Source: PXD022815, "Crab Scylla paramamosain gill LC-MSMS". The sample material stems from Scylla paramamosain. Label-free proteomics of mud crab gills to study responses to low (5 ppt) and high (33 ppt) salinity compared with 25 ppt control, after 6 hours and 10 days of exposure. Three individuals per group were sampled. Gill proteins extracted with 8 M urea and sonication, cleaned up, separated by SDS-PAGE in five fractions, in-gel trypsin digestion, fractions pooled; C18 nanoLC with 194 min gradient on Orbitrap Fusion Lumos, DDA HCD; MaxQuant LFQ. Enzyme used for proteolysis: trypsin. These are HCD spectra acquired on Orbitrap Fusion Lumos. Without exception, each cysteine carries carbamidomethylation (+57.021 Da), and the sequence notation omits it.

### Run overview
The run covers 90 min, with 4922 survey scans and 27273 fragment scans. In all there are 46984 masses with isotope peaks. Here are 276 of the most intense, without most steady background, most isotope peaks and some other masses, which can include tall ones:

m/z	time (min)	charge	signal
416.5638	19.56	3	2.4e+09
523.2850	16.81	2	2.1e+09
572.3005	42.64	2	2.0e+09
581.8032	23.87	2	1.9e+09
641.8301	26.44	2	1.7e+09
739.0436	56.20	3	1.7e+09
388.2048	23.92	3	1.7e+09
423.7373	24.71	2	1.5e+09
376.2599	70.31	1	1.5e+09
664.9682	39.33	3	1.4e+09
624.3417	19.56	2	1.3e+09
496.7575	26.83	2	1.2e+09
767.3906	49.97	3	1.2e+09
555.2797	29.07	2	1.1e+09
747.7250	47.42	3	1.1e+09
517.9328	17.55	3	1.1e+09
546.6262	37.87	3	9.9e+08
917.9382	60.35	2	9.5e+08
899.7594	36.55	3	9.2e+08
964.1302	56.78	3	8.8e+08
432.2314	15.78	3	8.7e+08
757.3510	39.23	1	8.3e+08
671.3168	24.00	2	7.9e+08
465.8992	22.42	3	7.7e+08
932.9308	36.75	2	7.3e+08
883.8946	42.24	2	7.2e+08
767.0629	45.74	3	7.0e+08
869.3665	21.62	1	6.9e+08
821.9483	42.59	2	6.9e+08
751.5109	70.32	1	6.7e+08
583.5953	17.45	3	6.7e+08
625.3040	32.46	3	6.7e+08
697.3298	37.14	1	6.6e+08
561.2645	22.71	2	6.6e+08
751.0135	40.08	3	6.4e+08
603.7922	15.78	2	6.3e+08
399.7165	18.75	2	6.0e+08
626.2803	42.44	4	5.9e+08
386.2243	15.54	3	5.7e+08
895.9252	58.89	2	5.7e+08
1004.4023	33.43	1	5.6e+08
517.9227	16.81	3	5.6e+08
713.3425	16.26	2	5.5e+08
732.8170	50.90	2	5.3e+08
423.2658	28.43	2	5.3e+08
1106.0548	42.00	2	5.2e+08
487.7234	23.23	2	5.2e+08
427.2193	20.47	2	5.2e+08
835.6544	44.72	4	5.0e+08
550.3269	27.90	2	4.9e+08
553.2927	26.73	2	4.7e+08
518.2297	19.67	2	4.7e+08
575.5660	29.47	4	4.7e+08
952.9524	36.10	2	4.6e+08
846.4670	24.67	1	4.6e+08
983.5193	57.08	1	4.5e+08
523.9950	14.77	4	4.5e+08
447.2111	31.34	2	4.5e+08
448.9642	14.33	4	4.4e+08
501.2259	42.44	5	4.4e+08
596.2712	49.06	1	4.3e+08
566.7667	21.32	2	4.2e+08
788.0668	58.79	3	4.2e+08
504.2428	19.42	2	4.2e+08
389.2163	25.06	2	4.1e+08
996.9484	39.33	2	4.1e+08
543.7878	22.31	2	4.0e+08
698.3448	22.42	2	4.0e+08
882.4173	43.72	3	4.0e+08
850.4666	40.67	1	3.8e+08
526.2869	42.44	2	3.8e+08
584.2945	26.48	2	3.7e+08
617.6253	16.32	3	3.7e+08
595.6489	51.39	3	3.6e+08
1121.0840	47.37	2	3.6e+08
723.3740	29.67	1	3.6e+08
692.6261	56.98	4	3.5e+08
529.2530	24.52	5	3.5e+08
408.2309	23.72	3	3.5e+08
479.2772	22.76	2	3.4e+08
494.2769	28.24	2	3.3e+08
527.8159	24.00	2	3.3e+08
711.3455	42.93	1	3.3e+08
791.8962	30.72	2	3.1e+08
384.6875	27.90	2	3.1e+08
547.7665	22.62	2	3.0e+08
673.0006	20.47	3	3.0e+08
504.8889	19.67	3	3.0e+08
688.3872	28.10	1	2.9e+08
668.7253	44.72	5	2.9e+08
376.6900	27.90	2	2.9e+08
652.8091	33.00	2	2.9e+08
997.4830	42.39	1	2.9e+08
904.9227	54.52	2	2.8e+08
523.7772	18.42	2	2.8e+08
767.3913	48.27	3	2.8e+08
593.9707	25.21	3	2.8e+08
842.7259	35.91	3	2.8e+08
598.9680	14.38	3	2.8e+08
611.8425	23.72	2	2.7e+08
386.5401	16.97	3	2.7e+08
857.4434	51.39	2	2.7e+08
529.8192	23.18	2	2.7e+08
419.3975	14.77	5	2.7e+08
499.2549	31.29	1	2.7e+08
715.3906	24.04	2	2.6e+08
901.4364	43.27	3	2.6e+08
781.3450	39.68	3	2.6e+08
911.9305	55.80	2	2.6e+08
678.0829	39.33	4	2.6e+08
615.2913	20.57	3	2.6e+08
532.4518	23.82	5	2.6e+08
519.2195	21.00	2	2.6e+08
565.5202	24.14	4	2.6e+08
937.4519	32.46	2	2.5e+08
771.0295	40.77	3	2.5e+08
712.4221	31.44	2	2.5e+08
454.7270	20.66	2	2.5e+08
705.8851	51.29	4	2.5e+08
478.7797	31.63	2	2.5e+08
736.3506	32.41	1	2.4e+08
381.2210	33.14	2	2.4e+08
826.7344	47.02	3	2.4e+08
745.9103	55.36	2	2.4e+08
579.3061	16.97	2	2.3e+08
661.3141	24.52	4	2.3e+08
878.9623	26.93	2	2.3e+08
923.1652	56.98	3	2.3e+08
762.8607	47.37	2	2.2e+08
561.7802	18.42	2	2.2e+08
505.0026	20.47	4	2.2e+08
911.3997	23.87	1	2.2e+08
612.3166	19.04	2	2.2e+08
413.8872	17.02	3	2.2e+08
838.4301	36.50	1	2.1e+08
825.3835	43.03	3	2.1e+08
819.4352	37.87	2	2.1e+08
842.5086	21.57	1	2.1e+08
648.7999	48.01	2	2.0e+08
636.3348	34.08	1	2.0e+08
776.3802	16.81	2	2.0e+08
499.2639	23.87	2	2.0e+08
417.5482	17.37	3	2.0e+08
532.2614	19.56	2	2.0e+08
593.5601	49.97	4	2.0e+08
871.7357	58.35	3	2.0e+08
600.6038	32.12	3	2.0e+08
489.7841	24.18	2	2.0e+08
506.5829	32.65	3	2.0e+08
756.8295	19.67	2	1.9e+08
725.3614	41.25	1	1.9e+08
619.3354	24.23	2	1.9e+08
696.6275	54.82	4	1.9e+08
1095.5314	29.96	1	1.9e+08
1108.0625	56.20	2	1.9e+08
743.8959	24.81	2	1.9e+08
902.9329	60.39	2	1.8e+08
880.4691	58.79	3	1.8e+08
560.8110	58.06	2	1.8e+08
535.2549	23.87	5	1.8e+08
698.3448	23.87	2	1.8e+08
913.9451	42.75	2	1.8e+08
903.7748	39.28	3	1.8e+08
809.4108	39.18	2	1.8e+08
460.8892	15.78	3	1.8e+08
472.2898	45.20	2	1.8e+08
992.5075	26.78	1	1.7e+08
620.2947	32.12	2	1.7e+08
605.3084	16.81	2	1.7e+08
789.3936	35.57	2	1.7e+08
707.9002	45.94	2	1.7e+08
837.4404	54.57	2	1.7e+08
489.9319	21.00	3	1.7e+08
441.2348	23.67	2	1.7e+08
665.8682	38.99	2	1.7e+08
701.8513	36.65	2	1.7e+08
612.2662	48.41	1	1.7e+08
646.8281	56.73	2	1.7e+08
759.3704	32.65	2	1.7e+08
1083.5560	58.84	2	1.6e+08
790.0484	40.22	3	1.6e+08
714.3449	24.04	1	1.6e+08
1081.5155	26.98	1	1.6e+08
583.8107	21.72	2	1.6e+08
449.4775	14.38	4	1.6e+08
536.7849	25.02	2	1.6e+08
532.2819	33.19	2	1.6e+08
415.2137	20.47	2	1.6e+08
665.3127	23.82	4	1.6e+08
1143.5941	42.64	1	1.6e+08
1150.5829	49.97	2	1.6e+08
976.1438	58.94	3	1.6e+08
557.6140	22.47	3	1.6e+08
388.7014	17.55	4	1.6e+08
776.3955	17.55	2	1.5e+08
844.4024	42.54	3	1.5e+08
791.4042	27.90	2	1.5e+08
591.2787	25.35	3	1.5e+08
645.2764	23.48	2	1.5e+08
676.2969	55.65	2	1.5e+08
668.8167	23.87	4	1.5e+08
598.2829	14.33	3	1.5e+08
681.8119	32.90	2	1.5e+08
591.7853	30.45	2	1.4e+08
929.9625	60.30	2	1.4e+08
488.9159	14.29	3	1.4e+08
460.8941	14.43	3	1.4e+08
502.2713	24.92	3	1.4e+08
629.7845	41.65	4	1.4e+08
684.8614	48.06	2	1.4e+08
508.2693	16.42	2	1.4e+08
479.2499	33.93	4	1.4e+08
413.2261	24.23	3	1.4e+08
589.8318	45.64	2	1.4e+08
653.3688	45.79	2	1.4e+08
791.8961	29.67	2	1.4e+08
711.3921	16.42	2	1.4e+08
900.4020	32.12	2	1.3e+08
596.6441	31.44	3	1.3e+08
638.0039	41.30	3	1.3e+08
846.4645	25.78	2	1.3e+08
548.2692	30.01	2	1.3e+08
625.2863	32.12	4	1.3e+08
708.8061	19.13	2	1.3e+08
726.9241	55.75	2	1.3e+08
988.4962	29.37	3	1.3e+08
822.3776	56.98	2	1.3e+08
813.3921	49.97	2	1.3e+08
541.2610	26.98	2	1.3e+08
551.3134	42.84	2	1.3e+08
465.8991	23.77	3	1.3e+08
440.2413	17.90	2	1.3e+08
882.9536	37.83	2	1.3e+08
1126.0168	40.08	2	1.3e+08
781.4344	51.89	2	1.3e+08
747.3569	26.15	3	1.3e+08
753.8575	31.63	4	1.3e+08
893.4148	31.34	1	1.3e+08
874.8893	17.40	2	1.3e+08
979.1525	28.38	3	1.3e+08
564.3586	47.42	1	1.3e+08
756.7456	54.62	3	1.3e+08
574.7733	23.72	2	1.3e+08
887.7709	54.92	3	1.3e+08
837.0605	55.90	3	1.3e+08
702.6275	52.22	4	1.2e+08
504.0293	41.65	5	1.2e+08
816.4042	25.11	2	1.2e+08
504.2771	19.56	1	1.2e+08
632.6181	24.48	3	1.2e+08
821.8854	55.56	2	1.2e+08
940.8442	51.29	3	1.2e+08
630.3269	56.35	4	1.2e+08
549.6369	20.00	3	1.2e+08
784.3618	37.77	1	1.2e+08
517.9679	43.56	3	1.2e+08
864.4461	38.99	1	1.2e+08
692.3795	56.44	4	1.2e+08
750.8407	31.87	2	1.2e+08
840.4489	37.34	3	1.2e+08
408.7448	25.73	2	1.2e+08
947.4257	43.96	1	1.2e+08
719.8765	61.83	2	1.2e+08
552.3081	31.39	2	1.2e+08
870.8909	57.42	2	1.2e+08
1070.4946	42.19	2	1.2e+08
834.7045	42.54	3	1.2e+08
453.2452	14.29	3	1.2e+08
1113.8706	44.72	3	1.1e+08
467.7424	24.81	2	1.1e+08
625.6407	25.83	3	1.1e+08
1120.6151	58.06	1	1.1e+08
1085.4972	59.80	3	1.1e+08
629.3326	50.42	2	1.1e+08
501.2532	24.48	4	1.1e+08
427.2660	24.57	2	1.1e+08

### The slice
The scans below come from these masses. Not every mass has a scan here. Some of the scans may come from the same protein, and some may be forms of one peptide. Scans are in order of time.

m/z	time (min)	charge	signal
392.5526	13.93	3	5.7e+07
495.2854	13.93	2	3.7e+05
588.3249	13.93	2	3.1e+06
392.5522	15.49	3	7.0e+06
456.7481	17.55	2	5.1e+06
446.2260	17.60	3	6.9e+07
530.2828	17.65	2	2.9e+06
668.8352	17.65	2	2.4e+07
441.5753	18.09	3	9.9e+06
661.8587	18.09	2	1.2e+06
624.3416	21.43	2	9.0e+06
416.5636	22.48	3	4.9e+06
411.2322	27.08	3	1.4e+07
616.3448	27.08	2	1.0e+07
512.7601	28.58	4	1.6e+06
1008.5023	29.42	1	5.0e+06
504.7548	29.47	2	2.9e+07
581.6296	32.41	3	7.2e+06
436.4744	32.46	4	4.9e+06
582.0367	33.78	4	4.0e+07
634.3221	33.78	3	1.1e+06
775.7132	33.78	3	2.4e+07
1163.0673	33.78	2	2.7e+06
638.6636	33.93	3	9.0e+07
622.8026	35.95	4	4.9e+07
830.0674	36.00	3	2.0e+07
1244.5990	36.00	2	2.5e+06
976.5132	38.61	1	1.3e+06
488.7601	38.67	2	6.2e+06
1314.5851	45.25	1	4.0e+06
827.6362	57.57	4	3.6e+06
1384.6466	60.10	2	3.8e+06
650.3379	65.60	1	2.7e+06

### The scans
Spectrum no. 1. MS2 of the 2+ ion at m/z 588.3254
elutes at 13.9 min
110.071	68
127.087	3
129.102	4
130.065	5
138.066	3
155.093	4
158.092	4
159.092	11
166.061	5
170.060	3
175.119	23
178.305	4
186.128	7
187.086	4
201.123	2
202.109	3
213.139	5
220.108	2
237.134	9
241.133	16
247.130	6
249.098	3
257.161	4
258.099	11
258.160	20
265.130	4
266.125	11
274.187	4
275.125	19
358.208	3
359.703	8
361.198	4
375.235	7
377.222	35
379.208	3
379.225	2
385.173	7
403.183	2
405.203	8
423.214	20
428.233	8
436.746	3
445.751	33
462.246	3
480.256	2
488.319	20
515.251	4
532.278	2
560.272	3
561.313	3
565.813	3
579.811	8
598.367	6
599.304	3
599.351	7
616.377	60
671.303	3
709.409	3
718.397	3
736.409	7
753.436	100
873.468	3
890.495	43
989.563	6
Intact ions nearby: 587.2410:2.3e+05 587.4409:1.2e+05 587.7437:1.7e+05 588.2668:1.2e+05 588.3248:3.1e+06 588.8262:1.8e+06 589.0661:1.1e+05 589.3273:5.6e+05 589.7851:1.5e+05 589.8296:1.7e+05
Match: WVHHQLTVR
Estimated probability: 0.99
Next best: none found
Peak identities:
  110.07 Imm-H
  158.09 y1-NH3
  159.09 Imm-W
  175.12 y1
  201.12 int. TV
  237.13 int. VH
  247.13 int. HH-CO
  257.16 y2-NH3
  258.16 a2
  266.13 int. HQ
  274.19 y2
  275.13 int. HH
  358.21 y3-NH3
  375.24 y3
  377.22 y6++
  379.21 int. HQL
  403.18 int. HHQ
  405.20 b3-H2O
  423.21 b3
  436.75 y7-H2O++
  445.75 y7++
  480.26 int. HQLT
  488.32 y4
  532.28 a4
  560.27 b4
  579.81 precursor-NH3++
  598.37 y5-H2O
  599.35 y5-NH3
  616.38 y5
  671.30 b5-NH3
  736.41 y6-NH3
  753.44 y6
  873.47 y7-NH3
  890.50 y7
  989.56 y8

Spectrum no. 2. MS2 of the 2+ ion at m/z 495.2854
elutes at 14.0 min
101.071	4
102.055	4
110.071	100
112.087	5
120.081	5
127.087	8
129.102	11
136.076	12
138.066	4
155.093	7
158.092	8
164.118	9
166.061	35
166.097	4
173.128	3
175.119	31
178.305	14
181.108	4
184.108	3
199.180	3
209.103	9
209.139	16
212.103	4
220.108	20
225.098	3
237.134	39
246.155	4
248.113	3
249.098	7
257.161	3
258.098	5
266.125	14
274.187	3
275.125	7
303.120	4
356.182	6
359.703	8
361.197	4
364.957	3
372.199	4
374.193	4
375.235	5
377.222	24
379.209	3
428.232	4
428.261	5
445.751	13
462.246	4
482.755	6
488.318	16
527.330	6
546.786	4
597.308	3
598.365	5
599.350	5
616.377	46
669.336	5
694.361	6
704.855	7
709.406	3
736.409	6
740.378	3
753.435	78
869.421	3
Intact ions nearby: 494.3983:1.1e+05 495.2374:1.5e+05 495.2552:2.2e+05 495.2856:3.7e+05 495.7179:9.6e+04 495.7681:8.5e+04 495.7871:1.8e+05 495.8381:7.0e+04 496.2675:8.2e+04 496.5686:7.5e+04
Compared with scan 1, the neutral mass is about 186.08 Da lighter. Shared peaks include scan 1's y1, y2, y3, y4, y5, y6, y6++ and y7++. Moved by the same mass: that scan's b3 to 237.13 (b2 here), b4 to 374.19 (b3 here).
Match: VHHQLTVR
Estimated probability: 0.99
Next best: none found
Peak identities:
  101.07 Imm-Q
  110.07 Imm-H
  112.09 Imm-R-NH3
  158.09 y1-NH3
  175.12 y1
  209.14 a2
  237.13 b2
  257.16 y2-NH3
  266.13 int. HQ
  274.19 y2
  275.13 int. HH
  356.18 b3-H2O
  374.19 b3
  375.24 y3
  377.22 y6++
  379.21 int. HQL
  445.75 y7++
  488.32 y4
  598.37 y5-H2O
  599.35 y5-NH3
  616.38 y5
  736.41 y6-NH3
  753.44 y6

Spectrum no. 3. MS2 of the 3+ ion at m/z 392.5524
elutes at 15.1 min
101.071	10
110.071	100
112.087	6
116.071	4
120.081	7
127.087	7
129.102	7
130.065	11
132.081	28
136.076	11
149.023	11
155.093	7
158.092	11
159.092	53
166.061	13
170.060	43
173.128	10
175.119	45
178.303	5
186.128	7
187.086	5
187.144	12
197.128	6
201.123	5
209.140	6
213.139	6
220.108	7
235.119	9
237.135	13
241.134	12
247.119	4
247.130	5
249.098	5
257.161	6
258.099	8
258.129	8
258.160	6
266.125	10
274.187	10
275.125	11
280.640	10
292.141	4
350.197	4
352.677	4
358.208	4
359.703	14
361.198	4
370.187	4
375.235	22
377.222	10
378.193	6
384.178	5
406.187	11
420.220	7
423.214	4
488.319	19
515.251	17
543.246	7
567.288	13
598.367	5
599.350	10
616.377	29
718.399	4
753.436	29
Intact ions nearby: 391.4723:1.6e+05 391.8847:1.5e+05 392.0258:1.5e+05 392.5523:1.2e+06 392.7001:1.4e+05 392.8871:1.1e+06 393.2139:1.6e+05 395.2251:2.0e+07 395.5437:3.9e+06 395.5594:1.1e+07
The same neutral mass as scan 1, at another charge. Recurring here: scan 1's b3, y1, y2, y3, y4, y5, y6 and y6++.
Match: WVHHQLTVR
Estimated probability: 0.99
Next best: none found
Peak identities:
  101.07 Imm-Q
  110.07 Imm-H
  112.09 Imm-R-NH3
  158.09 y1-NH3
  159.09 Imm-W
  173.13 int. TV-CO
  175.12 y1
  201.12 int. TV
  209.14 int. VH-CO
  237.14 int. VH
  247.13 int. HH-CO
  257.16 y2-NH3
  258.16 a2
  266.13 int. HQ
  274.19 y2
  275.13 int. HH
  280.64 b4++
  358.21 y3-NH3
  375.24 y3
  377.22 y6++
  423.21 b3
  488.32 y4
  598.37 y5-H2O
  599.35 y5-NH3
  616.38 y5
  753.44 y6

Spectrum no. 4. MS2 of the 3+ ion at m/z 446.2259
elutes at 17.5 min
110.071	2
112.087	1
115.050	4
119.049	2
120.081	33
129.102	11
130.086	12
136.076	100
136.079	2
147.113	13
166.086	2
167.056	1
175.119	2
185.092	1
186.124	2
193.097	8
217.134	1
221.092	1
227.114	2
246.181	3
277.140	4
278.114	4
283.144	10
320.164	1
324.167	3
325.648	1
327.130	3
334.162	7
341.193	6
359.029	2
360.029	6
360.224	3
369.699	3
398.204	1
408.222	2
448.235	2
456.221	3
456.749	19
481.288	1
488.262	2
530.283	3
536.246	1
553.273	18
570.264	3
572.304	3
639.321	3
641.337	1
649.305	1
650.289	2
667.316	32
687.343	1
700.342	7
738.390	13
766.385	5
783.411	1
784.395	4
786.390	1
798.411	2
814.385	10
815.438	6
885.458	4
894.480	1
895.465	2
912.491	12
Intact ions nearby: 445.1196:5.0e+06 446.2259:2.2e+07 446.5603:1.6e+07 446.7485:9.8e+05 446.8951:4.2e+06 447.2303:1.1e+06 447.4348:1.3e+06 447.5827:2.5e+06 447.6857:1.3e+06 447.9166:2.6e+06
Match: GGYFPSRPDNVK
Estimated probability: 0.99
Next best: none found
Peak identities:
  112.09 Imm-R-NH3
  115.05 b2
  120.08 Imm-F
  129.10 y1-H2O
  130.09 y1-NH3
  136.08 Imm-Y
  147.11 y1
  185.09 int. PS
  193.10 int. GY-CO
  221.09 int. GY
  246.18 y2
  278.11 b3
  327.13 int. PDN
  341.19 int. PSR
  360.22 y3
  408.22 y7++
  448.24 y8-NH3++
  456.22 int. SRPD
  456.75 y8++
  488.26 int. FPSR
  530.28 y9++
  553.27 int. PSRPD
  572.30 y5
  667.32 int. PSRPDN
  798.41 y7-NH3
  815.44 y7
  894.48 y8-H2O
  895.47 y8-NH3
  912.49 y8

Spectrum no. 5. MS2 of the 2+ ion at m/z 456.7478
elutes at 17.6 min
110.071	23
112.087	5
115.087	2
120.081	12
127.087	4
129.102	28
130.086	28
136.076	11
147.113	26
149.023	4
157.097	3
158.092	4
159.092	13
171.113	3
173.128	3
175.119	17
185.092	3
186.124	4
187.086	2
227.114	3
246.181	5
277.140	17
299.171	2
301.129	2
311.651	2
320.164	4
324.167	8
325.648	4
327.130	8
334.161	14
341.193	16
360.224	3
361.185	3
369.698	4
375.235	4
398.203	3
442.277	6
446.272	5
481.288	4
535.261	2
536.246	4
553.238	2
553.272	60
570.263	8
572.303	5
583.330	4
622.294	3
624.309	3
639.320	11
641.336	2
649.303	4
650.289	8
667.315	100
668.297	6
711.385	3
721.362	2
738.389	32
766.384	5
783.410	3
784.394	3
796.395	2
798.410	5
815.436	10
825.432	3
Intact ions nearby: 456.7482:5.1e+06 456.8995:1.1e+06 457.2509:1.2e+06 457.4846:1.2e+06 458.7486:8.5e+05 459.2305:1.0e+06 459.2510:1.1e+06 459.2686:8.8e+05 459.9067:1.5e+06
Against scan 4, the neutral mass is about 424.17 Da lighter. Shared peaks include scan 4's y1, y2, y3, y5 and y7.
Match: PSRPDNVK
Estimated probability: 0.99
Next best: none found
Peak identities:
  112.09 Imm-R-NH3
  129.10 y1-H2O
  130.09 y1-NH3
  147.11 y1
  157.10 a2
  185.09 b2
  246.18 y2
  277.14 b5++
  324.17 b3-NH3
  325.65 b6-NH3++
  327.13 int. PDN
  334.16 b6++
  341.19 b3
  360.22 y3
  535.26 b5-H2O
  536.25 b5-NH3
  553.27 b5
  572.30 y5
  639.32 a6
  649.30 b6-H2O
  650.29 b6-NH3
  667.32 b6
  711.39 y6-NH3
  738.39 a7
  766.38 b7
  798.41 y7-NH3
  815.44 y7

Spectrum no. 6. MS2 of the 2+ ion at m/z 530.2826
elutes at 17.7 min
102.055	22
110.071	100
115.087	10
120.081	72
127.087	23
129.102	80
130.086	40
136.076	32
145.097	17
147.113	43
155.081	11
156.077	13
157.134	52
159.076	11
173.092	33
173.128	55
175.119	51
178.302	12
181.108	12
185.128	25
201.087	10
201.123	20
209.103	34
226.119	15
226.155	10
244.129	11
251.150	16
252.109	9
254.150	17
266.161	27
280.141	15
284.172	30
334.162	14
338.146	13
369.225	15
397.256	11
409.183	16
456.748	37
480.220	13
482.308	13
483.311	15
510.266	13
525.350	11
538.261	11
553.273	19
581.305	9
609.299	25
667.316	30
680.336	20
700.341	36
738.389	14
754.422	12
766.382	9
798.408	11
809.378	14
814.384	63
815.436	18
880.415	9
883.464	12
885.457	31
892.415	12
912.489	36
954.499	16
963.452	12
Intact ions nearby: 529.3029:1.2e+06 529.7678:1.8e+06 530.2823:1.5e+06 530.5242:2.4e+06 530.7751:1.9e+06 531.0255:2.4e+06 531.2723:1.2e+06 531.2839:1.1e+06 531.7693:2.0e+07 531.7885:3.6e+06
Against scan 5, this peptide measures about 147.07 Da heavier. The peaks in common include scan 5's y1 and y7. Moved by the same mass: that scan's b5 to 700.34 (b6 here), b6 to 814.38 (b7 here).
Match: FPSRPDNVK
Estimated probability: 0.99
Next best: none found
Peak identities:
  120.08 Imm-F
  129.10 y1-H2O
  130.09 y1-NH3
  147.11 y1
  456.75 y8++
  553.27 int. PSRPD
  667.32 int. PSRPDN
  700.34 b6
  798.41 y7-NH3
  814.38 b7
  815.44 y7
  912.49 y8

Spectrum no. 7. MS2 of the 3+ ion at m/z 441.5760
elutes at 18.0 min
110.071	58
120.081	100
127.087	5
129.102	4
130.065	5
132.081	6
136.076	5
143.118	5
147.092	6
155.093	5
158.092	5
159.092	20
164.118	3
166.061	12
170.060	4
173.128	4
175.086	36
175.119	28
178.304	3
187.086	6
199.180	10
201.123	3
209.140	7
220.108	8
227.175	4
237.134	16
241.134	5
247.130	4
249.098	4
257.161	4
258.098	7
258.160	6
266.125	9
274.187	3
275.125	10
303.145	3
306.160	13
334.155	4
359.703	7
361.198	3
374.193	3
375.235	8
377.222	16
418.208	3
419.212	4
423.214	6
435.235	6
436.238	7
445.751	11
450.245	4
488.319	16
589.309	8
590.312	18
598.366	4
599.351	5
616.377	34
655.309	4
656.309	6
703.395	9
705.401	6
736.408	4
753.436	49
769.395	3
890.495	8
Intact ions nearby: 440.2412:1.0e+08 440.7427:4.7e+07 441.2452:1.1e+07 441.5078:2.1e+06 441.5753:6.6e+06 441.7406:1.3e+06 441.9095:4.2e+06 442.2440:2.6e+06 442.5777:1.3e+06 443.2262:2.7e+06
Compared with scan 1, this peptide measures about 147.07 Da heavier. Shared peaks include scan 1's y2, y3, y4, y5, y6, y6++, y7 and y7++.
Match: FWVHHQLTVR
Estimated probability: 0.99
Next best: none found
Peak identities:
  110.07 Imm-H
  120.08 Imm-F
  158.09 y1-NH3
  159.09 Imm-W
  173.13 int. TV-CO
  175.12 y1
  201.12 int. TV
  209.14 int. VH-CO
  237.13 int. VH
  247.13 int. HH-CO
  257.16 y2-NH3
  266.13 int. HQ
  274.19 y2
  275.13 int. HH
  306.16 a2
  334.16 b2
  374.19 int. VHH
  375.24 y3
  377.22 y6++
  418.21 b6++
  423.21 int. WVH
  445.75 y7++
  488.32 y4
  598.37 y5-H2O
  599.35 y5-NH3
  616.38 y5
  736.41 y6-NH3
  753.44 y6
  890.50 y7

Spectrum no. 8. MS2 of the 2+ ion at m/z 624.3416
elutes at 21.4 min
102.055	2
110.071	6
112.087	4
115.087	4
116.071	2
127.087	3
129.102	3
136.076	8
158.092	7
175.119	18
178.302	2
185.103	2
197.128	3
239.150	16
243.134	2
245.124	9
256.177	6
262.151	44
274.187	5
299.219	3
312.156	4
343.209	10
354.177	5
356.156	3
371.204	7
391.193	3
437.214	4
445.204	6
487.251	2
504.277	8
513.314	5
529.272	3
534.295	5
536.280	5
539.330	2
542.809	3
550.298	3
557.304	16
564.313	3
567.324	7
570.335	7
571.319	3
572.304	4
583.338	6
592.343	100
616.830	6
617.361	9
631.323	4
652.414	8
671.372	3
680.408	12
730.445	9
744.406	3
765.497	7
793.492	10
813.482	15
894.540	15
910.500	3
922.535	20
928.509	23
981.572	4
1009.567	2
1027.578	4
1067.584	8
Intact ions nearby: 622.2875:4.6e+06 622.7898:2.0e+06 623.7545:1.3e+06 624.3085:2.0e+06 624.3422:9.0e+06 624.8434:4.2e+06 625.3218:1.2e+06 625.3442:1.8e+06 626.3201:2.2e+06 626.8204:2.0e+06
Match: VRDM[Oxidation]LILESR
Estimated probability: 0.99
Next best: none found
Peak identities:
  102.06 Imm-E
  112.09 Imm-R-NH3
  158.09 y1-NH3
  175.12 y1
  239.15 b2-NH3
  245.12 y2-NH3
  256.18 b2
  262.15 y2
  343.21 a3
  354.18 b3-NH3
  371.20 b3
  391.19 y3
  487.25 y4-NH3
  504.28 y4
  567.32 b5-CH4SO
  592.34 precursor-CH4SO++
  617.36 y5
  631.32 b5
  680.41 b6-CH4SO
  730.45 y6
  744.41 b6
  793.49 b7-CH4SO
  813.48 y7-CH4SO
  922.54 b8-CH4SO
  928.51 y8-CH4SO
  1009.57 b9-CH4SO

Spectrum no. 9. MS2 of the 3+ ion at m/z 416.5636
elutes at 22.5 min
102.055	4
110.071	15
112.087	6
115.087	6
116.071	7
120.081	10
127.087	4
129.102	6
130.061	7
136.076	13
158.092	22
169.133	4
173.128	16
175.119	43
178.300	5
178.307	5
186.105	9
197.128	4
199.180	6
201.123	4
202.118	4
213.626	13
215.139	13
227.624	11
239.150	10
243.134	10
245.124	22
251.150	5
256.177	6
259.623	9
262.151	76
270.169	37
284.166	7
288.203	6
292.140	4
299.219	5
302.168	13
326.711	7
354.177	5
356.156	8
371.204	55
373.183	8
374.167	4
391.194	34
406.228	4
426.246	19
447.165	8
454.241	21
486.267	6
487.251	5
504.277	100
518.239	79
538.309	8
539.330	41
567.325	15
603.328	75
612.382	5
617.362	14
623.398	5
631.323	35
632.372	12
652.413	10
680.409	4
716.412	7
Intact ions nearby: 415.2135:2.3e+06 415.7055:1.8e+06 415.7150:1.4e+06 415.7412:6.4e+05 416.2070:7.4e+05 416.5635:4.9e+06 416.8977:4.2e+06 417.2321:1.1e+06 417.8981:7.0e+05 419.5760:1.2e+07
Same neutral mass as scan 8, at another charge. The peaks in common include scan 8's b2, b3, b5, y1, y2, y3, y4 and y5.
Match: VRDM[Oxidation]LILESR
Estimated probability: 0.99
Next best: none found
Peak identities:
  102.06 Imm-E
  112.09 Imm-R-NH3
  120.08 b2-NH3++
  158.09 y1-NH3
  175.12 y1
  186.11 b3++
  215.14 int. LE-CO
  239.15 b2-NH3
  243.13 int. LE
  245.12 y2-NH3
  256.18 b2
  259.62 b4++
  262.15 y2
  354.18 b3-NH3
  371.20 b3
  373.18 y3-H2O
  374.17 y3-NH3
  391.19 y3
  454.24 b4-CH4SO
  486.27 y4-H2O
  487.25 y4-NH3
  504.28 y4
  518.24 b4
  567.33 b5-CH4SO
  603.33 a5
  617.36 y5
  631.32 b5
  680.41 b6-CH4SO

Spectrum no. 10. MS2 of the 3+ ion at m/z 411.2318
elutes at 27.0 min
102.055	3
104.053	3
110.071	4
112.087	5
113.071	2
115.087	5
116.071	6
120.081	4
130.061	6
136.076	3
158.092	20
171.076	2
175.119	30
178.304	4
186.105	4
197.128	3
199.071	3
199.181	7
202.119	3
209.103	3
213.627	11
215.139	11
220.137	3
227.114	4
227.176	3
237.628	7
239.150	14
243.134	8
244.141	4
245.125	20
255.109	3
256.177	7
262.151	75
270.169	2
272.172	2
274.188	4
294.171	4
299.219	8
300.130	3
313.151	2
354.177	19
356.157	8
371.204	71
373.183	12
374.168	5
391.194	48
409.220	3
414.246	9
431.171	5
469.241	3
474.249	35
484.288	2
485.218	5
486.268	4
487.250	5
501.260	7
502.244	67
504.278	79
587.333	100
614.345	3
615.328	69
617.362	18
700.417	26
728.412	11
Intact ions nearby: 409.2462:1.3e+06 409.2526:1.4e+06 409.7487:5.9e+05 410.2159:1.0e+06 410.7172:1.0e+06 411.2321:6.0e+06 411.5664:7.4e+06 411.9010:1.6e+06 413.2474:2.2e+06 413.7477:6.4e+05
Compared with scan 8, this peptide measures about 16.00 Da lighter. Shared peaks include scan 8's b2, b3, y1, y2, y3, y4 and y5. Moved by the same mass: that scan's b5 to 615.33, b6 to 728.41.
Match: VRDMLILESR
Estimated probability: 0.99
Next best: none found
Peak identities:
  102.06 Imm-E
  104.05 Imm-M
  112.09 Imm-R-NH3
  120.08 b2-NH3++
  158.09 y1-NH3
  175.12 y1
  186.11 b3++
  199.18 int. LI-CO
  215.14 int. LE-CO
  227.18 int. LI
  239.15 b2-NH3
  243.13 int. LE
  244.14 y2-H2O
  245.13 y2-NH3
  256.18 b2
  262.15 y2
  354.18 b3-NH3
  371.20 b3
  373.18 y3-H2O
  374.17 y3-NH3
  391.19 y3
  474.25 a4
  485.22 b4-NH3
  486.27 y4-H2O
  487.25 y4-NH3
  502.24 b4
  504.28 y4
  587.33 a5
  615.33 b5
  617.36 y5
  700.42 a6
  728.41 b6

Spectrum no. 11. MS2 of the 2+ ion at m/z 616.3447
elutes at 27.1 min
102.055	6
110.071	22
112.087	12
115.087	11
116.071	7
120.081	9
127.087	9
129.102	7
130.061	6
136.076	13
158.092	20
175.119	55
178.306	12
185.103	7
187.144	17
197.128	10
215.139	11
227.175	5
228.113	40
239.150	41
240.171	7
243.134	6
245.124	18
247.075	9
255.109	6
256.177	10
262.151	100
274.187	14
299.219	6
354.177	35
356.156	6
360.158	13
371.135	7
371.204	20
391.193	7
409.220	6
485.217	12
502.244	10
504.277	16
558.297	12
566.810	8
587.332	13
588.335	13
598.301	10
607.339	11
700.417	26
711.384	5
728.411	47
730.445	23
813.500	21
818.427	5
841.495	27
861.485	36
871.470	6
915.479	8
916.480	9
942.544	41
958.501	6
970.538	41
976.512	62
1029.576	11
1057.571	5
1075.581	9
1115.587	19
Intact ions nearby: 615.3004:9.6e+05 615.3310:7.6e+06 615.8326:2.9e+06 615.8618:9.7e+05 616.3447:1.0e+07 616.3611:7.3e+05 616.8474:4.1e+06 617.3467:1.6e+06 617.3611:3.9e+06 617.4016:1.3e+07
The same neutral mass as scan 10, at another charge and at about the same time. The peaks in common include that scan's b2, b3, b4, b6, y1, y2, y3 and y4.
Match: VRDMLILESR
Estimated probability: 0.99
Next best: none found
Peak identities:
  102.06 Imm-E
  112.09 Imm-R-NH3
  158.09 y1-NH3
  175.12 y1
  215.14 int. LE-CO
  227.18 int. LI
  239.15 b2-NH3
  243.13 int. LE
  245.12 y2-NH3
  247.08 int. DM
  256.18 b2
  262.15 y2
  354.18 b3-NH3
  360.16 int. DML
  371.20 b3
  391.19 y3
  485.22 b4-NH3
  502.24 b4
  504.28 y4
  558.30 y9-NH3++
  566.81 y9++
  598.30 b5-NH3
  607.34 precursor-H2O++
  700.42 a6
  711.38 b6-NH3
  728.41 b6
  730.45 y6
  813.50 a7
  841.50 b7
  861.49 y7
  942.54 a8
  958.50 y8-H2O
  970.54 b8
  976.51 y8
  1029.58 a9
  1057.57 b9
  1115.59 y9-NH3

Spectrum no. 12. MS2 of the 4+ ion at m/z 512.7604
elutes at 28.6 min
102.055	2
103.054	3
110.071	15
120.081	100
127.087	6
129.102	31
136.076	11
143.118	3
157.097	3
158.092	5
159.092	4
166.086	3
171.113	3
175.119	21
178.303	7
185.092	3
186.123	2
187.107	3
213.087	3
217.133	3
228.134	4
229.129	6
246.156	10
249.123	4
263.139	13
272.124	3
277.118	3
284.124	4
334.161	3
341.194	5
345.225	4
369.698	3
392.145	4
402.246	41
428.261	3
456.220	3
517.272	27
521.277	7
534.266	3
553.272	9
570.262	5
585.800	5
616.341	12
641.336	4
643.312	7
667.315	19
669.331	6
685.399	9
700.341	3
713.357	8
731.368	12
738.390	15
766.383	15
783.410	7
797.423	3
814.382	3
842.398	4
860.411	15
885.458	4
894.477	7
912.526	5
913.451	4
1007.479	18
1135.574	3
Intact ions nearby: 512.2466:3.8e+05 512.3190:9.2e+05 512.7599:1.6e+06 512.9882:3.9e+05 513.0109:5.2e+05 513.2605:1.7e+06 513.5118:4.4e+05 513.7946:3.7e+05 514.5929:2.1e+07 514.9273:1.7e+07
Against scan 6, the neutral mass is about 988.46 Da heavier. The peaks in common include that scan's b6 and b7. Shifted by that mass: scan 6's y1 to 1135.57 (y10 here).
Match: FPSRPDNVKFEDVDGVAR
Estimated probability: 0.99
Next best: none found
Peak identities:
  102.06 Imm-E
  120.08 Imm-F
  129.10 int. GV-CO
  143.12 int. VA-CO
  157.10 int. GV
  158.09 y1-NH3
  171.11 int. VA
  175.12 y1
  185.09 int. PS
  213.09 int. PD
  217.13 a2
  228.13 int. GVA
  229.13 y2-NH3
  246.16 y2
  249.12 int. FE-CO
  272.12 int. VDG
  277.12 int. FE
  341.19 int. PSR
  345.23 y3
  392.15 int. FED
  402.25 y4
  456.22 int. SRPD
  517.27 y5
  521.28 b9++
  553.27 int. PSRPD
  585.80 b10-H2O++
  616.34 y6
  667.32 int. PSRPDN
  700.34 b6
  713.36 y7-H2O
  731.37 y7
  766.38 b13++
  814.38 b7
  842.40 y8-H2O
  860.41 y8
  885.46 a8
  913.45 b8
  1007.48 y9
  1135.57 y10

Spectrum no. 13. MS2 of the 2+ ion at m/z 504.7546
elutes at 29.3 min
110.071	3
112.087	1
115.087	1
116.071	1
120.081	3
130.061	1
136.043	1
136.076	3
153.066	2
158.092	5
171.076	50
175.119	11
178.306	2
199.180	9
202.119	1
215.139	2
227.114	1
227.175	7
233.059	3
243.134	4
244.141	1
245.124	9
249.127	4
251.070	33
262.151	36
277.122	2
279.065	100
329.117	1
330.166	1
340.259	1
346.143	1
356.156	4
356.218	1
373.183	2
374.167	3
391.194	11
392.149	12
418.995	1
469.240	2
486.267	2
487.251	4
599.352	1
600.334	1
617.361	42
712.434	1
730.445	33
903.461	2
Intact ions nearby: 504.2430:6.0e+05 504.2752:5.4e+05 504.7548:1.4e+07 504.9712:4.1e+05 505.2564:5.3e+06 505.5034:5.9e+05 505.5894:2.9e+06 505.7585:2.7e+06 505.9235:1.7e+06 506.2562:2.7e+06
Against scan 10, this peptide measures about 223.18 Da lighter. Shared peaks include that scan's y1, y2, y3 and y5. Shifted by that mass: scan 10's b4 to 279.07 (b2 here), b5 to 392.15 (b3 here).
Match: DM[Dioxidation]LILESR
Estimated probability: 0.85
Next best: none found
Peak identities:
  112.09 Imm-R-NH3
  158.09 y1-NH3
  175.12 y1
  199.18 int. LI-CO
  215.14 int. LE-CO
  227.18 int. LI
  243.13 int. LE
  244.14 y2-H2O
  245.12 y2-NH3
  249.13 int. M[Dioxidation]L-CO
  251.07 a2
  262.15 y2
  277.12 int. M[Dioxidation]L
  279.07 b2
  330.17 int. LES
  340.26 int. LIL
  356.22 int. ILE
  373.18 y3-H2O
  374.17 y3-NH3
  391.19 y3
  392.15 b3
  486.27 y4-H2O
  487.25 y4-NH3
  599.35 y5-H2O
  600.33 y5-NH3
  617.36 y5
  712.43 y6-H2O
  730.45 y6

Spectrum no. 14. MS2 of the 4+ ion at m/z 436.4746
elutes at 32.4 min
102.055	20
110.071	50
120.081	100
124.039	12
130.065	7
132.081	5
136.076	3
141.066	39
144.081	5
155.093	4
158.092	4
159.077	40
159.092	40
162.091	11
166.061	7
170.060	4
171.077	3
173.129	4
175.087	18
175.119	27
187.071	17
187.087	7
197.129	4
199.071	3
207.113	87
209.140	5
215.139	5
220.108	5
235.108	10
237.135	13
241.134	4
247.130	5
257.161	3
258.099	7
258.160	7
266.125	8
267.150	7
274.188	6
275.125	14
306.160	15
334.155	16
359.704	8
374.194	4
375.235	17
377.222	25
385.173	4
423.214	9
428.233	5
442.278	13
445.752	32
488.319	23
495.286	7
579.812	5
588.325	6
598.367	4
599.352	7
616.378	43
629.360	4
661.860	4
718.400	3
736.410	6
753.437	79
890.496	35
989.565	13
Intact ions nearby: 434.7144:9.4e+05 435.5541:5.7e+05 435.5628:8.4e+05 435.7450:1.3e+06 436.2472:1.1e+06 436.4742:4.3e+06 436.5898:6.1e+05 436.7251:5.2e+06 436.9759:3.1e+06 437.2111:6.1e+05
Against scan 7, this peptide measures about 420.16 Da heavier. Shared peaks include scan 7's y2, y3, y4, y5, y6, y6++, y7 and y7++.
Match: GESFFWVHHQLTVR
Estimated probability: 0.99
Next best: none found
Peak identities:
  102.06 Imm-E
  110.07 Imm-H
  120.08 Imm-F
  158.09 y1-NH3
  159.08 a2
  159.09 Imm-W
  175.12 y1
  187.07 b2
  197.13 int. LT-H2O
  207.11 int. SF-CO
  209.14 int. VH-CO
  215.14 int. LT
  235.11 int. SF
  237.14 int. VH
  247.13 int. HH-CO
  257.16 y2-NH3
  266.13 int. HQ
  274.19 y2
  275.13 int. HH
  306.16 int. FW-CO
  334.16 int. FW
  374.19 int. VHH
  375.24 y3
  377.22 y6++
  423.21 int. WVH
  445.75 y7++
  488.32 y4
  495.29 y8++
  579.81 y9-NH3++
  588.33 y9++
  598.37 y5-H2O
  599.35 y5-NH3
  616.38 y5
  661.86 y10++
  736.41 y6-NH3
  753.44 y6
  890.50 y7
  989.57 y8

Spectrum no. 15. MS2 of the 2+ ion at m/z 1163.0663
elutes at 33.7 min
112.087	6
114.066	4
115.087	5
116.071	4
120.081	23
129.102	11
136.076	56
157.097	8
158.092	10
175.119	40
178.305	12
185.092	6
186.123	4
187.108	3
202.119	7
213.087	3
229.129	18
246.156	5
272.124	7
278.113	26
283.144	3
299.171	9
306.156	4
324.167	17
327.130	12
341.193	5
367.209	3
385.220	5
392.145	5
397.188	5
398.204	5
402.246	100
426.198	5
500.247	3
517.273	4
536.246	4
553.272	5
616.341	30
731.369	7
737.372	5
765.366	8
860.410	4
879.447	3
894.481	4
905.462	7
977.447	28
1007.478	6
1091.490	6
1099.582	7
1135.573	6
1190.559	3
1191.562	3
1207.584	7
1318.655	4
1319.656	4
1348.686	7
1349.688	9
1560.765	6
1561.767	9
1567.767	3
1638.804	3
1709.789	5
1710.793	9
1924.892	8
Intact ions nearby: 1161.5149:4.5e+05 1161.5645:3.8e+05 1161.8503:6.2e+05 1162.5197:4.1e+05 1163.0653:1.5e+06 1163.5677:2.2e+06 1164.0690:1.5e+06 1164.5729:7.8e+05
Against scan 12, this peptide measures about 277.11 Da heavier. Recurring here: scan 12's y2, y4, y5, y6, y7, y8, y9 and y10. Moved by the same mass: that scan's b6 to 977.45 (b9 here), b7 to 1091.49 (b10 here), b8 to 1190.56 (b11 here).
Match: GGYFPSRPDNVKFEDVDGVAR
Estimated probability: 0.99
Next best: none found
Peak identities:
  112.09 Imm-R-NH3
  120.08 Imm-F
  129.10 int. GV-CO
  136.08 Imm-Y
  157.10 int. GV
  158.09 y1-NH3
  175.12 y1
  185.09 int. PS
  213.09 int. PD
  229.13 y2-NH3
  246.16 y2
  272.12 int. VDG
  278.11 b3
  327.13 int. PDN
  341.19 int. PSR
  385.22 y4-NH3
  392.15 int. FED
  402.25 y4
  426.20 int. PDNV
  500.25 y5-NH3
  517.27 y5
  553.27 int. PSRPD
  616.34 y6
  731.37 y7
  737.37 a7
  765.37 b7
  860.41 y8
  977.45 b9
  1007.48 y9
  1091.49 b10
  1135.57 y10
  1190.56 b11
  1191.56 b11 M+1
  1318.66 b12
  1319.66 b12 M+1
  1348.69 y12
  1349.69 y12 M+1
  1560.77 y14
  1561.77 y14 M+1
  1709.79 b15
  1710.79 b15 M+1

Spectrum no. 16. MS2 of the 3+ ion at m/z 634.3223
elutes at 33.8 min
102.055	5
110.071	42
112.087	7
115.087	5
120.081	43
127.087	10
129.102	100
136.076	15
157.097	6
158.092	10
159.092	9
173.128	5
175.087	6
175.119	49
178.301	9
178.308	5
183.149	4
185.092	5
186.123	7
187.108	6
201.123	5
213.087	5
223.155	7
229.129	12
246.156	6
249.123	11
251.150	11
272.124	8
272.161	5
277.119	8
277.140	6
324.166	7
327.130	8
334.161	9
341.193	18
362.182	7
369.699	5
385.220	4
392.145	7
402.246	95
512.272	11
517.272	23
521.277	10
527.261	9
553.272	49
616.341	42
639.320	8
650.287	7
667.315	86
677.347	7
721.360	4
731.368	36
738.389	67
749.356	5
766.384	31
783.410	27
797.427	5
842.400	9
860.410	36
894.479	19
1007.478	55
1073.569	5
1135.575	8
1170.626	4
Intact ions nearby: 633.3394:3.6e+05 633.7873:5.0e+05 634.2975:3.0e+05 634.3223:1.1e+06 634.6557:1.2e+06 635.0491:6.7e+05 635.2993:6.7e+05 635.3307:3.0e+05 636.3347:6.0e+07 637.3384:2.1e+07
Relative to scan 12, the neutral mass is about 147.07 Da lighter. Recurring here: that scan's y2, y4, y5, y6, y7, y8, y9 and y10. Moved by the same mass: scan 12's b6 to 553.27 (b5 here), b7 to 667.32 (b6 here), b8 to 766.38 (b7 here).
Match: PSRPDNVKFEDVDGVAR
Estimated probability: 0.99
Next best: none found
Peak identities:
  102.06 Imm-E
  112.09 Imm-R-NH3
  120.08 Imm-F
  157.10 a2
  158.09 y1-NH3
  175.12 y1
  185.09 b2
  213.09 int. PD
  229.13 y2-NH3
  246.16 y2
  249.12 int. FE-CO
  272.12 int. VDG
  277.12 int. FE
  277.14 b5++
  324.17 b3-NH3
  327.13 int. PDN
  334.16 b6++
  341.19 b3
  385.22 y4-NH3
  392.15 int. FED
  402.25 y4
  512.27 b9-H2O++
  517.27 y5
  521.28 b9++
  553.27 b5
  616.34 y6
  639.32 a6
  650.29 b6-NH3
  667.32 b6
  731.37 y7
  738.39 a7
  749.36 b7-NH3
  766.38 b7
  842.40 y8-H2O
  860.41 y8
  894.48 b8
  1007.48 y9
  1135.58 y10

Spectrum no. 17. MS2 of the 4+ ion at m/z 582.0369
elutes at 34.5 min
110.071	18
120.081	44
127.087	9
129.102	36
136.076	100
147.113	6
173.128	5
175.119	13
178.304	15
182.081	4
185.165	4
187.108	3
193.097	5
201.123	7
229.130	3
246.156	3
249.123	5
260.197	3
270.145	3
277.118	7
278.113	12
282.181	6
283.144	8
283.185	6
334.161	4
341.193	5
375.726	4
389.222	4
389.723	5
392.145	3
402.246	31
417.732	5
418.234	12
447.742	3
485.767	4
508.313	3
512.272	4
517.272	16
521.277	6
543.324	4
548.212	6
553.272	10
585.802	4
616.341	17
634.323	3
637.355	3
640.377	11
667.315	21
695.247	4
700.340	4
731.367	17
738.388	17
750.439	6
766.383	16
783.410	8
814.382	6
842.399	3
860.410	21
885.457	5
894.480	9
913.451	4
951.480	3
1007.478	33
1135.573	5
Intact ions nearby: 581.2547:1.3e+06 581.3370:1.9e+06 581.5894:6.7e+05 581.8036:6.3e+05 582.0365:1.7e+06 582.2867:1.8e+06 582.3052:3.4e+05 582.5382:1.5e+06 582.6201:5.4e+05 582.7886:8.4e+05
Same neutral mass as scan 15, at another charge. Shared peaks include that scan's y2, y4, y5, y6, y7, y8, y9 and y10.
Match: GGYFPSRPDNVKFEDVDGVAR
Estimated probability: 0.99
Next best: none found
Peak identities:
  120.08 Imm-F
  136.08 Imm-Y
  175.12 y1
  229.13 y2-NH3
  246.16 y2
  249.12 int. FE-CO
  277.12 int. FE
  278.11 b3
  341.19 int. PSR
  392.15 int. FED
  402.25 y4
  517.27 y5
  553.27 int. PSRPD
  616.34 y6
  634.32 y17+++
  667.32 int. PSRPDN
  731.37 y7
  842.40 y8-H2O
  860.41 y8
  1007.48 y9
  1135.57 y10

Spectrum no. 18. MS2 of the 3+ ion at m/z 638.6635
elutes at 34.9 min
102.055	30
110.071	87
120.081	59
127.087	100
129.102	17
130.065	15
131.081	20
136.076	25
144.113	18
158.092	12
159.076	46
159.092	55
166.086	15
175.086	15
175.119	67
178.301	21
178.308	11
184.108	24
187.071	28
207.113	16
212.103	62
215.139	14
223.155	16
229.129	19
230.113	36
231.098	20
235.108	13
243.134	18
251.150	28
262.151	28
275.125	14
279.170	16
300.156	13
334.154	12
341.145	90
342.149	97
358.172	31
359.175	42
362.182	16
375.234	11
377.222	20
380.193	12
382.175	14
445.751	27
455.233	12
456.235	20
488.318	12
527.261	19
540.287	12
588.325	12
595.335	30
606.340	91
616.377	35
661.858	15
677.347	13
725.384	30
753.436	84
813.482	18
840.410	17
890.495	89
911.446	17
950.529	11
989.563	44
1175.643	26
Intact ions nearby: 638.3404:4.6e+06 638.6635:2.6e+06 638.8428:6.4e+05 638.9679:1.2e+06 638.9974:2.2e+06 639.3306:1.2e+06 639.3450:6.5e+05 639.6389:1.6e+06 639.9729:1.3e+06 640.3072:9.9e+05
Against scan 14, the neutral mass is about 171.10 Da heavier. Shared peaks include that scan's y5, y6, y6++, y7, y7++, y8, y9++ and y10++. Moved by the same mass: that scan's b2 to 358.17 (b3 here).
Match: K[Carbamyl]GESFFWVHHQLTVR
Estimated probability: 0.80
Next best: [Carbamyl]-KGESFFWVHHQLTVR, 0.05
Peak identities, assuming the first:
  102.06 Imm-E
  110.07 Imm-H
  120.08 Imm-F
  144.11 a1
  158.09 y1-NH3
  159.08 int. GE-CO
  159.09 Imm-W
  175.12 y1
  187.07 int. GE
  207.11 int. SF-CO
  212.10 b2-NH3
  215.14 int. LT
  229.13 b2
  235.11 int. SF
  275.13 int. HH
  334.15 int. FW
  341.15 b3-NH3
  358.17 b3
  375.23 y3
  377.22 y6++
  382.18 int. SFF
  445.75 y7++
  488.32 y4
  588.33 y9++
  616.38 y5
  661.86 y10++
  753.44 y6
  890.50 y7
  989.56 y8
  1175.64 y9

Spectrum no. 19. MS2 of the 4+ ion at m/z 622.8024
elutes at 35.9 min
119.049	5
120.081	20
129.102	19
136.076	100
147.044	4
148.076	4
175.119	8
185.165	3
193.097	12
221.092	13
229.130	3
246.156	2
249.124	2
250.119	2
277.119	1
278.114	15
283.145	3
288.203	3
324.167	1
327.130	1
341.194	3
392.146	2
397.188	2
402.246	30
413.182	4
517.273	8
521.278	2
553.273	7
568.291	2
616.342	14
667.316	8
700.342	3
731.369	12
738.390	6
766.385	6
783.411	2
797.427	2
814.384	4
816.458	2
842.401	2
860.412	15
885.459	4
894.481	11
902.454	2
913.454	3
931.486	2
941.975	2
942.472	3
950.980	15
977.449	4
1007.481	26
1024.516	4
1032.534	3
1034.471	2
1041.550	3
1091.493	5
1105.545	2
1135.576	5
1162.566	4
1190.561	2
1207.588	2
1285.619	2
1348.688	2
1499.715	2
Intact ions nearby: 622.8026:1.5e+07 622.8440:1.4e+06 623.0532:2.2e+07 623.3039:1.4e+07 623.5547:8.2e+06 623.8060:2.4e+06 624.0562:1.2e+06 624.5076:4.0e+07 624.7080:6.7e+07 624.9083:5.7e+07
Relative to scan 17, this peptide measures about 163.06 Da heavier. The peaks in common include scan 17's y2, y4, y5, y6, y7, y8, y9 and y10.
Match: YGGYFPSRPDNVKFEDVDGVAR
Estimated probability: 0.99
Next best: none found
Peak identities:
  120.08 Imm-F
  136.08 Imm-Y
  175.12 y1
  193.10 a2
  221.09 b2
  229.13 y2-NH3
  246.16 y2
  249.12 int. FE-CO
  250.12 a3
  277.12 int. FE
  278.11 b3
  327.13 int. PDN
  341.19 int. PSR
  392.15 int. FED
  402.25 y4
  517.27 y5
  553.27 int. PSRPD
  568.29 y10++
  616.34 y6
  667.32 int. PSRPDN
  731.37 y7
  842.40 y8-H2O
  860.41 y8
  902.45 y16++
  941.98 y17-H2O++
  942.47 y17-NH3++
  950.98 y17++
  1007.48 y9
  1024.52 y18++
  1135.58 y10
  1348.69 y12

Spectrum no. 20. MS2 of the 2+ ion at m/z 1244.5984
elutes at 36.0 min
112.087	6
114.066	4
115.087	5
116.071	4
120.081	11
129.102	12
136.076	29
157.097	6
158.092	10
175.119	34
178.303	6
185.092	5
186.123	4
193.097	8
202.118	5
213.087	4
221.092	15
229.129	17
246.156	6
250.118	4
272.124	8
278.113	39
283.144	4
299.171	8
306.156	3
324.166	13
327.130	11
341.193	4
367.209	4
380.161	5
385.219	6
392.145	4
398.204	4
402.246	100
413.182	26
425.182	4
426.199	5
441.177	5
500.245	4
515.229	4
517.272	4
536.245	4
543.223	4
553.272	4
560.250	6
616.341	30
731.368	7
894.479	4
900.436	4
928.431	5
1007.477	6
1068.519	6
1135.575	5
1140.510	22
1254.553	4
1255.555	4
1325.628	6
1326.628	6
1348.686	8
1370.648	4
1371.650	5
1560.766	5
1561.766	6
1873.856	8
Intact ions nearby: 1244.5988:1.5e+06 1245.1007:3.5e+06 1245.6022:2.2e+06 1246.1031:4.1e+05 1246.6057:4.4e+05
The same neutral mass as scan 19, in a different charge state and at about the same time. Shared peaks include scan 19's y2, y4, y5, y6, y7, y9, y10 and y12.
Match: YGGYFPSRPDNVKFEDVDGVAR
Estimated probability: 0.99
Next best: none found
Peak identities:
  112.09 Imm-R-NH3
  120.08 Imm-F
  129.10 int. GV-CO
  136.08 Imm-Y
  157.10 int. GV
  158.09 y1-NH3
  175.12 y1
  185.09 int. PS
  193.10 a2
  213.09 int. PD
  221.09 b2
  229.13 y2-NH3
  246.16 y2
  250.12 a3
  272.12 int. VDG
  278.11 b3
  327.13 int. PDN
  341.19 int. PSR
  385.22 y4-NH3
  392.15 int. FED
  402.25 y4
  413.18 a4
  425.18 int. GGYF
  426.20 int. PDNV
  441.18 b4
  500.25 y5-NH3
  517.27 y5
  553.27 int. PSRPD
  616.34 y6
  731.37 y7
  900.44 a8
  928.43 b8
  1007.48 y9
  1135.58 y10
  1140.51 b10
  1254.55 b11
  1255.56 b11 M+1
  1348.69 y12
  1560.77 y14
  1561.77 y14 M+1

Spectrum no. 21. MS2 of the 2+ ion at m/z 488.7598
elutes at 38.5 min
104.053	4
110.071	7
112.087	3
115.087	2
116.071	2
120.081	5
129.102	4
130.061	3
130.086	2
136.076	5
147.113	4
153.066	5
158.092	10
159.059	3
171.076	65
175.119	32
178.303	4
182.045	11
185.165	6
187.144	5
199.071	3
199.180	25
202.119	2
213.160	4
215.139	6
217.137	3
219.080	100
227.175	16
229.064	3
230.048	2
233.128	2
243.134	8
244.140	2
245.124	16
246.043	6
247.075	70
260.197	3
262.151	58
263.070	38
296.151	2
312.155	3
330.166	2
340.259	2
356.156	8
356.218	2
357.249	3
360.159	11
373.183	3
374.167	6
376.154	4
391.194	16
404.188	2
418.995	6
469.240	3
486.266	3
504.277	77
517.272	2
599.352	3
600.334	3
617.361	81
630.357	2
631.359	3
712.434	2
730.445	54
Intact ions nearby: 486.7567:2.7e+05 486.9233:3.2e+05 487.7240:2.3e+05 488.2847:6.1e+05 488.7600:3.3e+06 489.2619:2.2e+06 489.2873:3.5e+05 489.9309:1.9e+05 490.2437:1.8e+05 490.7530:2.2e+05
Relative to scan 13, this peptide measures about 31.99 Da lighter. The peaks in common include that scan's y1, y2, y3, y5 and y6. Shifted by that mass: that scan's b2 to 247.08, b3 to 360.16.
Match: DMLILESR
Estimated probability: 0.99
Next best: none found
Peak identities:
  104.05 Imm-M
  112.09 Imm-R-NH3
  158.09 y1-NH3
  175.12 y1
  199.18 int. LI-CO
  215.14 int. LE-CO
  219.08 a2
  227.18 int. LI
  229.06 b2-H2O
  243.13 int. LE
  244.14 y2-H2O
  245.12 y2-NH3
  247.08 b2
  262.15 y2
  312.16 int. LES-H2O
  330.17 int. LES
  340.26 int. LIL
  356.22 int. ILE
  360.16 b3
  373.18 y3-H2O
  374.17 y3-NH3
  391.19 y3
  486.27 y4-H2O
  504.28 y4
  599.35 y5-H2O
  600.33 y5-NH3
  617.36 y5
  712.43 y6-H2O
  730.45 y6

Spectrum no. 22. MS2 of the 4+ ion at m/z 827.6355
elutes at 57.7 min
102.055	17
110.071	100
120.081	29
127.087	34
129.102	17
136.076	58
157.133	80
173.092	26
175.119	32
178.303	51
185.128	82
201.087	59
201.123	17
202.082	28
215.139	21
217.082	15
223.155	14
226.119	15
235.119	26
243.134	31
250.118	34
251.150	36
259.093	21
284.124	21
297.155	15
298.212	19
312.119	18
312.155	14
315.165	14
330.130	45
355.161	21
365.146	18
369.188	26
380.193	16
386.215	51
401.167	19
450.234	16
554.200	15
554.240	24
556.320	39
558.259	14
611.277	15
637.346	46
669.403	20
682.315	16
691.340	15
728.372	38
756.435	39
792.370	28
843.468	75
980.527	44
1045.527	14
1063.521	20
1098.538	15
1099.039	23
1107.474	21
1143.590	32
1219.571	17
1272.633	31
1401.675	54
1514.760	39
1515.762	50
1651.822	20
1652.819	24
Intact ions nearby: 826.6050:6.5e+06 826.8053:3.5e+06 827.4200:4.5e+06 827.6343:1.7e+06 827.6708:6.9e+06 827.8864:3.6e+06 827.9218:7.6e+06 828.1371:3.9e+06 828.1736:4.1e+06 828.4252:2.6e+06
Match: LSNYLDPVDELHWDDVISEGFAPHTM[Oxidation]YK
Estimated probability: 0.60
Next best: none found
Peak identities:
  102.06 Imm-E
  110.07 Imm-H
  120.08 Imm-F
  129.10 y1-H2O
  136.08 Imm-Y
  201.12 b2
  297.16 b3-H2O
  315.17 b3
  558.26 y4
  728.37 y6-CH4SO
  792.37 y6
  1219.57 y11-CH4SO

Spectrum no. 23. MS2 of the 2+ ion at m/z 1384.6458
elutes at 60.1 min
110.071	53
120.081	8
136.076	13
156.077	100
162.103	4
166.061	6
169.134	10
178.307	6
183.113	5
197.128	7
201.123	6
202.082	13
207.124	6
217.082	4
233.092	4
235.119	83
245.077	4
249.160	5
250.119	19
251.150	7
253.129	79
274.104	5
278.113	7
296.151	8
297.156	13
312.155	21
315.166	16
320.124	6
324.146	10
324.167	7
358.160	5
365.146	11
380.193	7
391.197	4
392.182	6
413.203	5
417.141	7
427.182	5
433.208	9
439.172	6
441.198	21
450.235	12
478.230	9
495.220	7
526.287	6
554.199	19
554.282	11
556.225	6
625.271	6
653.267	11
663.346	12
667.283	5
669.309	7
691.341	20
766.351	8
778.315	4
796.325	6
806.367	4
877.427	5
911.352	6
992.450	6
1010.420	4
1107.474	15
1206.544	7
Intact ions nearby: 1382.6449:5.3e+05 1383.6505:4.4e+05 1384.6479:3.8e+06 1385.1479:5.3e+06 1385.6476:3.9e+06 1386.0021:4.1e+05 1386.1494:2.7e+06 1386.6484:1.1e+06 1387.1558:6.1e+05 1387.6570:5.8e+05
Match: LSNYLDPVDELHWDDVISEGFAPH
Estimated probability: 0.40
Next best: none found
Peak identities:
  110.07 Imm-H
  120.08 Imm-F
  136.08 Imm-Y
  156.08 y1
  183.11 b2-H2O
  201.12 b2
  235.12 y2-H2O
  253.13 y2
  274.10 int. SEG
  297.16 b3-H2O
  312.16 int. DPV
  315.17 b3
  324.17 y3
  358.16 int. DEL
  365.15 int. SNY
  380.19 int. ELH
  391.20 int. NYL
  392.18 int. YLD
  417.14 int. WDD
  427.18 int. DPVD
  439.17 int. HWD
  441.20 int. PVDE
  450.24 a4
  478.23 b4
  495.22 int. DELH
  554.20 int. HWDD
  554.28 int. PVDEL
  691.34 int. PVDELH

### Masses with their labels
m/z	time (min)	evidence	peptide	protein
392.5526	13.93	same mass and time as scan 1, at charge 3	WVHHQLTVR	Tyrosinase copper-binding domain-containing protein (A0AAW0T582)
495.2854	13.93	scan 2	VHHQLTVR	Tyrosinase copper-binding domain-containing protein (A0AAW0T582)
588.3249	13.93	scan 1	WVHHQLTVR	Tyrosinase copper-binding domain-containing protein (A0AAW0T582)
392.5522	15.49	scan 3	WVHHQLTVR	Tyrosinase copper-binding domain-containing protein (A0AAW0T582)
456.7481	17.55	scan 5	PSRPDNVK	Tyrosinase copper-binding domain-containing protein (A0AAW0T582)
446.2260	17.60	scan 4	GGYFPSRPDNVK	Tyrosinase copper-binding domain-containing protein (A0AAW0T582)
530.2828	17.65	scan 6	FPSRPDNVK	Tyrosinase copper-binding domain-containing protein (A0AAW0T582)
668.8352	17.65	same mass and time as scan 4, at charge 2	GGYFPSRPDNVK	Tyrosinase copper-binding domain-containing protein (A0AAW0T582)
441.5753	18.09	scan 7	FWVHHQLTVR	Tyrosinase copper-binding domain-containing protein (A0AAW0T582)
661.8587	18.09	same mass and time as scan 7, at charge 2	FWVHHQLTVR	Tyrosinase copper-binding domain-containing protein (A0AAW0T582)
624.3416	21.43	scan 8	VRDM[Oxidation]LILESR	Tyrosinase copper-binding domain-containing protein (A0AAW0T582)
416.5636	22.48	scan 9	VRDM[Oxidation]LILESR	Tyrosinase copper-binding domain-containing protein (A0AAW0T582)
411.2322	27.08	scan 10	VRDMLILESR	Tyrosinase copper-binding domain-containing protein (A0AAW0T582)
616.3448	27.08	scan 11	VRDMLILESR	Tyrosinase copper-binding domain-containing protein (A0AAW0T582)
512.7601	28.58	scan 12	FPSRPDNVKFEDVDGVAR	Tyrosinase copper-binding domain-containing protein (A0AAW0T582)
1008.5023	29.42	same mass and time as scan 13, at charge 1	DM[Dioxidation]LILESR	Tyrosinase copper-binding domain-containing protein (A0AAW0T582)
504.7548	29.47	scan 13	DM[Dioxidation]LILESR	Tyrosinase copper-binding domain-containing protein (A0AAW0T582)
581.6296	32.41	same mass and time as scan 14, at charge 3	GESFFWVHHQLTVR	Tyrosinase copper-binding domain-containing protein (A0AAW0T582)
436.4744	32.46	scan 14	GESFFWVHHQLTVR	Tyrosinase copper-binding domain-containing protein (A0AAW0T582)
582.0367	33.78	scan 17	GGYFPSRPDNVKFEDVDGVAR	Tyrosinase copper-binding domain-containing protein (A0AAW0T582)
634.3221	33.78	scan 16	PSRPDNVKFEDVDGVAR	Tyrosinase copper-binding domain-containing protein (A0AAW0T582)
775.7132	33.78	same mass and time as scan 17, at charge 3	GGYFPSRPDNVKFEDVDGVAR	Tyrosinase copper-binding domain-containing protein (A0AAW0T582)
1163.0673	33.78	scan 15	GGYFPSRPDNVKFEDVDGVAR	Tyrosinase copper-binding domain-containing protein (A0AAW0T582)
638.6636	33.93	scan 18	K[Carbamyl]GESFFWVHHQLTVR (site uncertain)	Tyrosinase copper-binding domain-containing protein (A0AAW0T582)
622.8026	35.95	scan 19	YGGYFPSRPDNVKFEDVDGVAR	Tyrosinase copper-binding domain-containing protein (A0AAW0T582)
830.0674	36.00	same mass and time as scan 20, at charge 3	YGGYFPSRPDNVKFEDVDGVAR	Tyrosinase copper-binding domain-containing protein (A0AAW0T582)
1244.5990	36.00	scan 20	YGGYFPSRPDNVKFEDVDGVAR	Tyrosinase copper-binding domain-containing protein (A0AAW0T582)
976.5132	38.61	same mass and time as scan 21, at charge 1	DMLILESR	Tyrosinase copper-binding domain-containing protein (A0AAW0T582)
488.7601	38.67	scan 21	DMLILESR	Tyrosinase copper-binding domain-containing protein (A0AAW0T582)
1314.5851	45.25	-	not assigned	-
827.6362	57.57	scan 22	LSNYLDPVDELHWDDVISEGFAPHTM[Oxidation]YK (uncertain)	Tyrosinase copper-binding domain-containing protein (A0AAW0T582), if the peptide is right
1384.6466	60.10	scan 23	LSNYLDPVDELHWDDVISEGFAPH (only a guess)	Tyrosinase copper-binding domain-containing protein (A0AAW0T582), if the peptide is right
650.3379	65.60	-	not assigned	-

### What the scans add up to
- Scans 1, 2, 3, 4, 5, 6, 7, 8, 9, 10, 11, 12, 13, 14, 15, 16, 17, 18, 19, 20 and 21: 14 peptides of Tyrosinase copper-binding domain-containing protein (O3P69_015363, A0AAW0T582). These scans cover residues 239-253 and 287-318 of its 676 residues. Scans 22 and 23 may belong here too.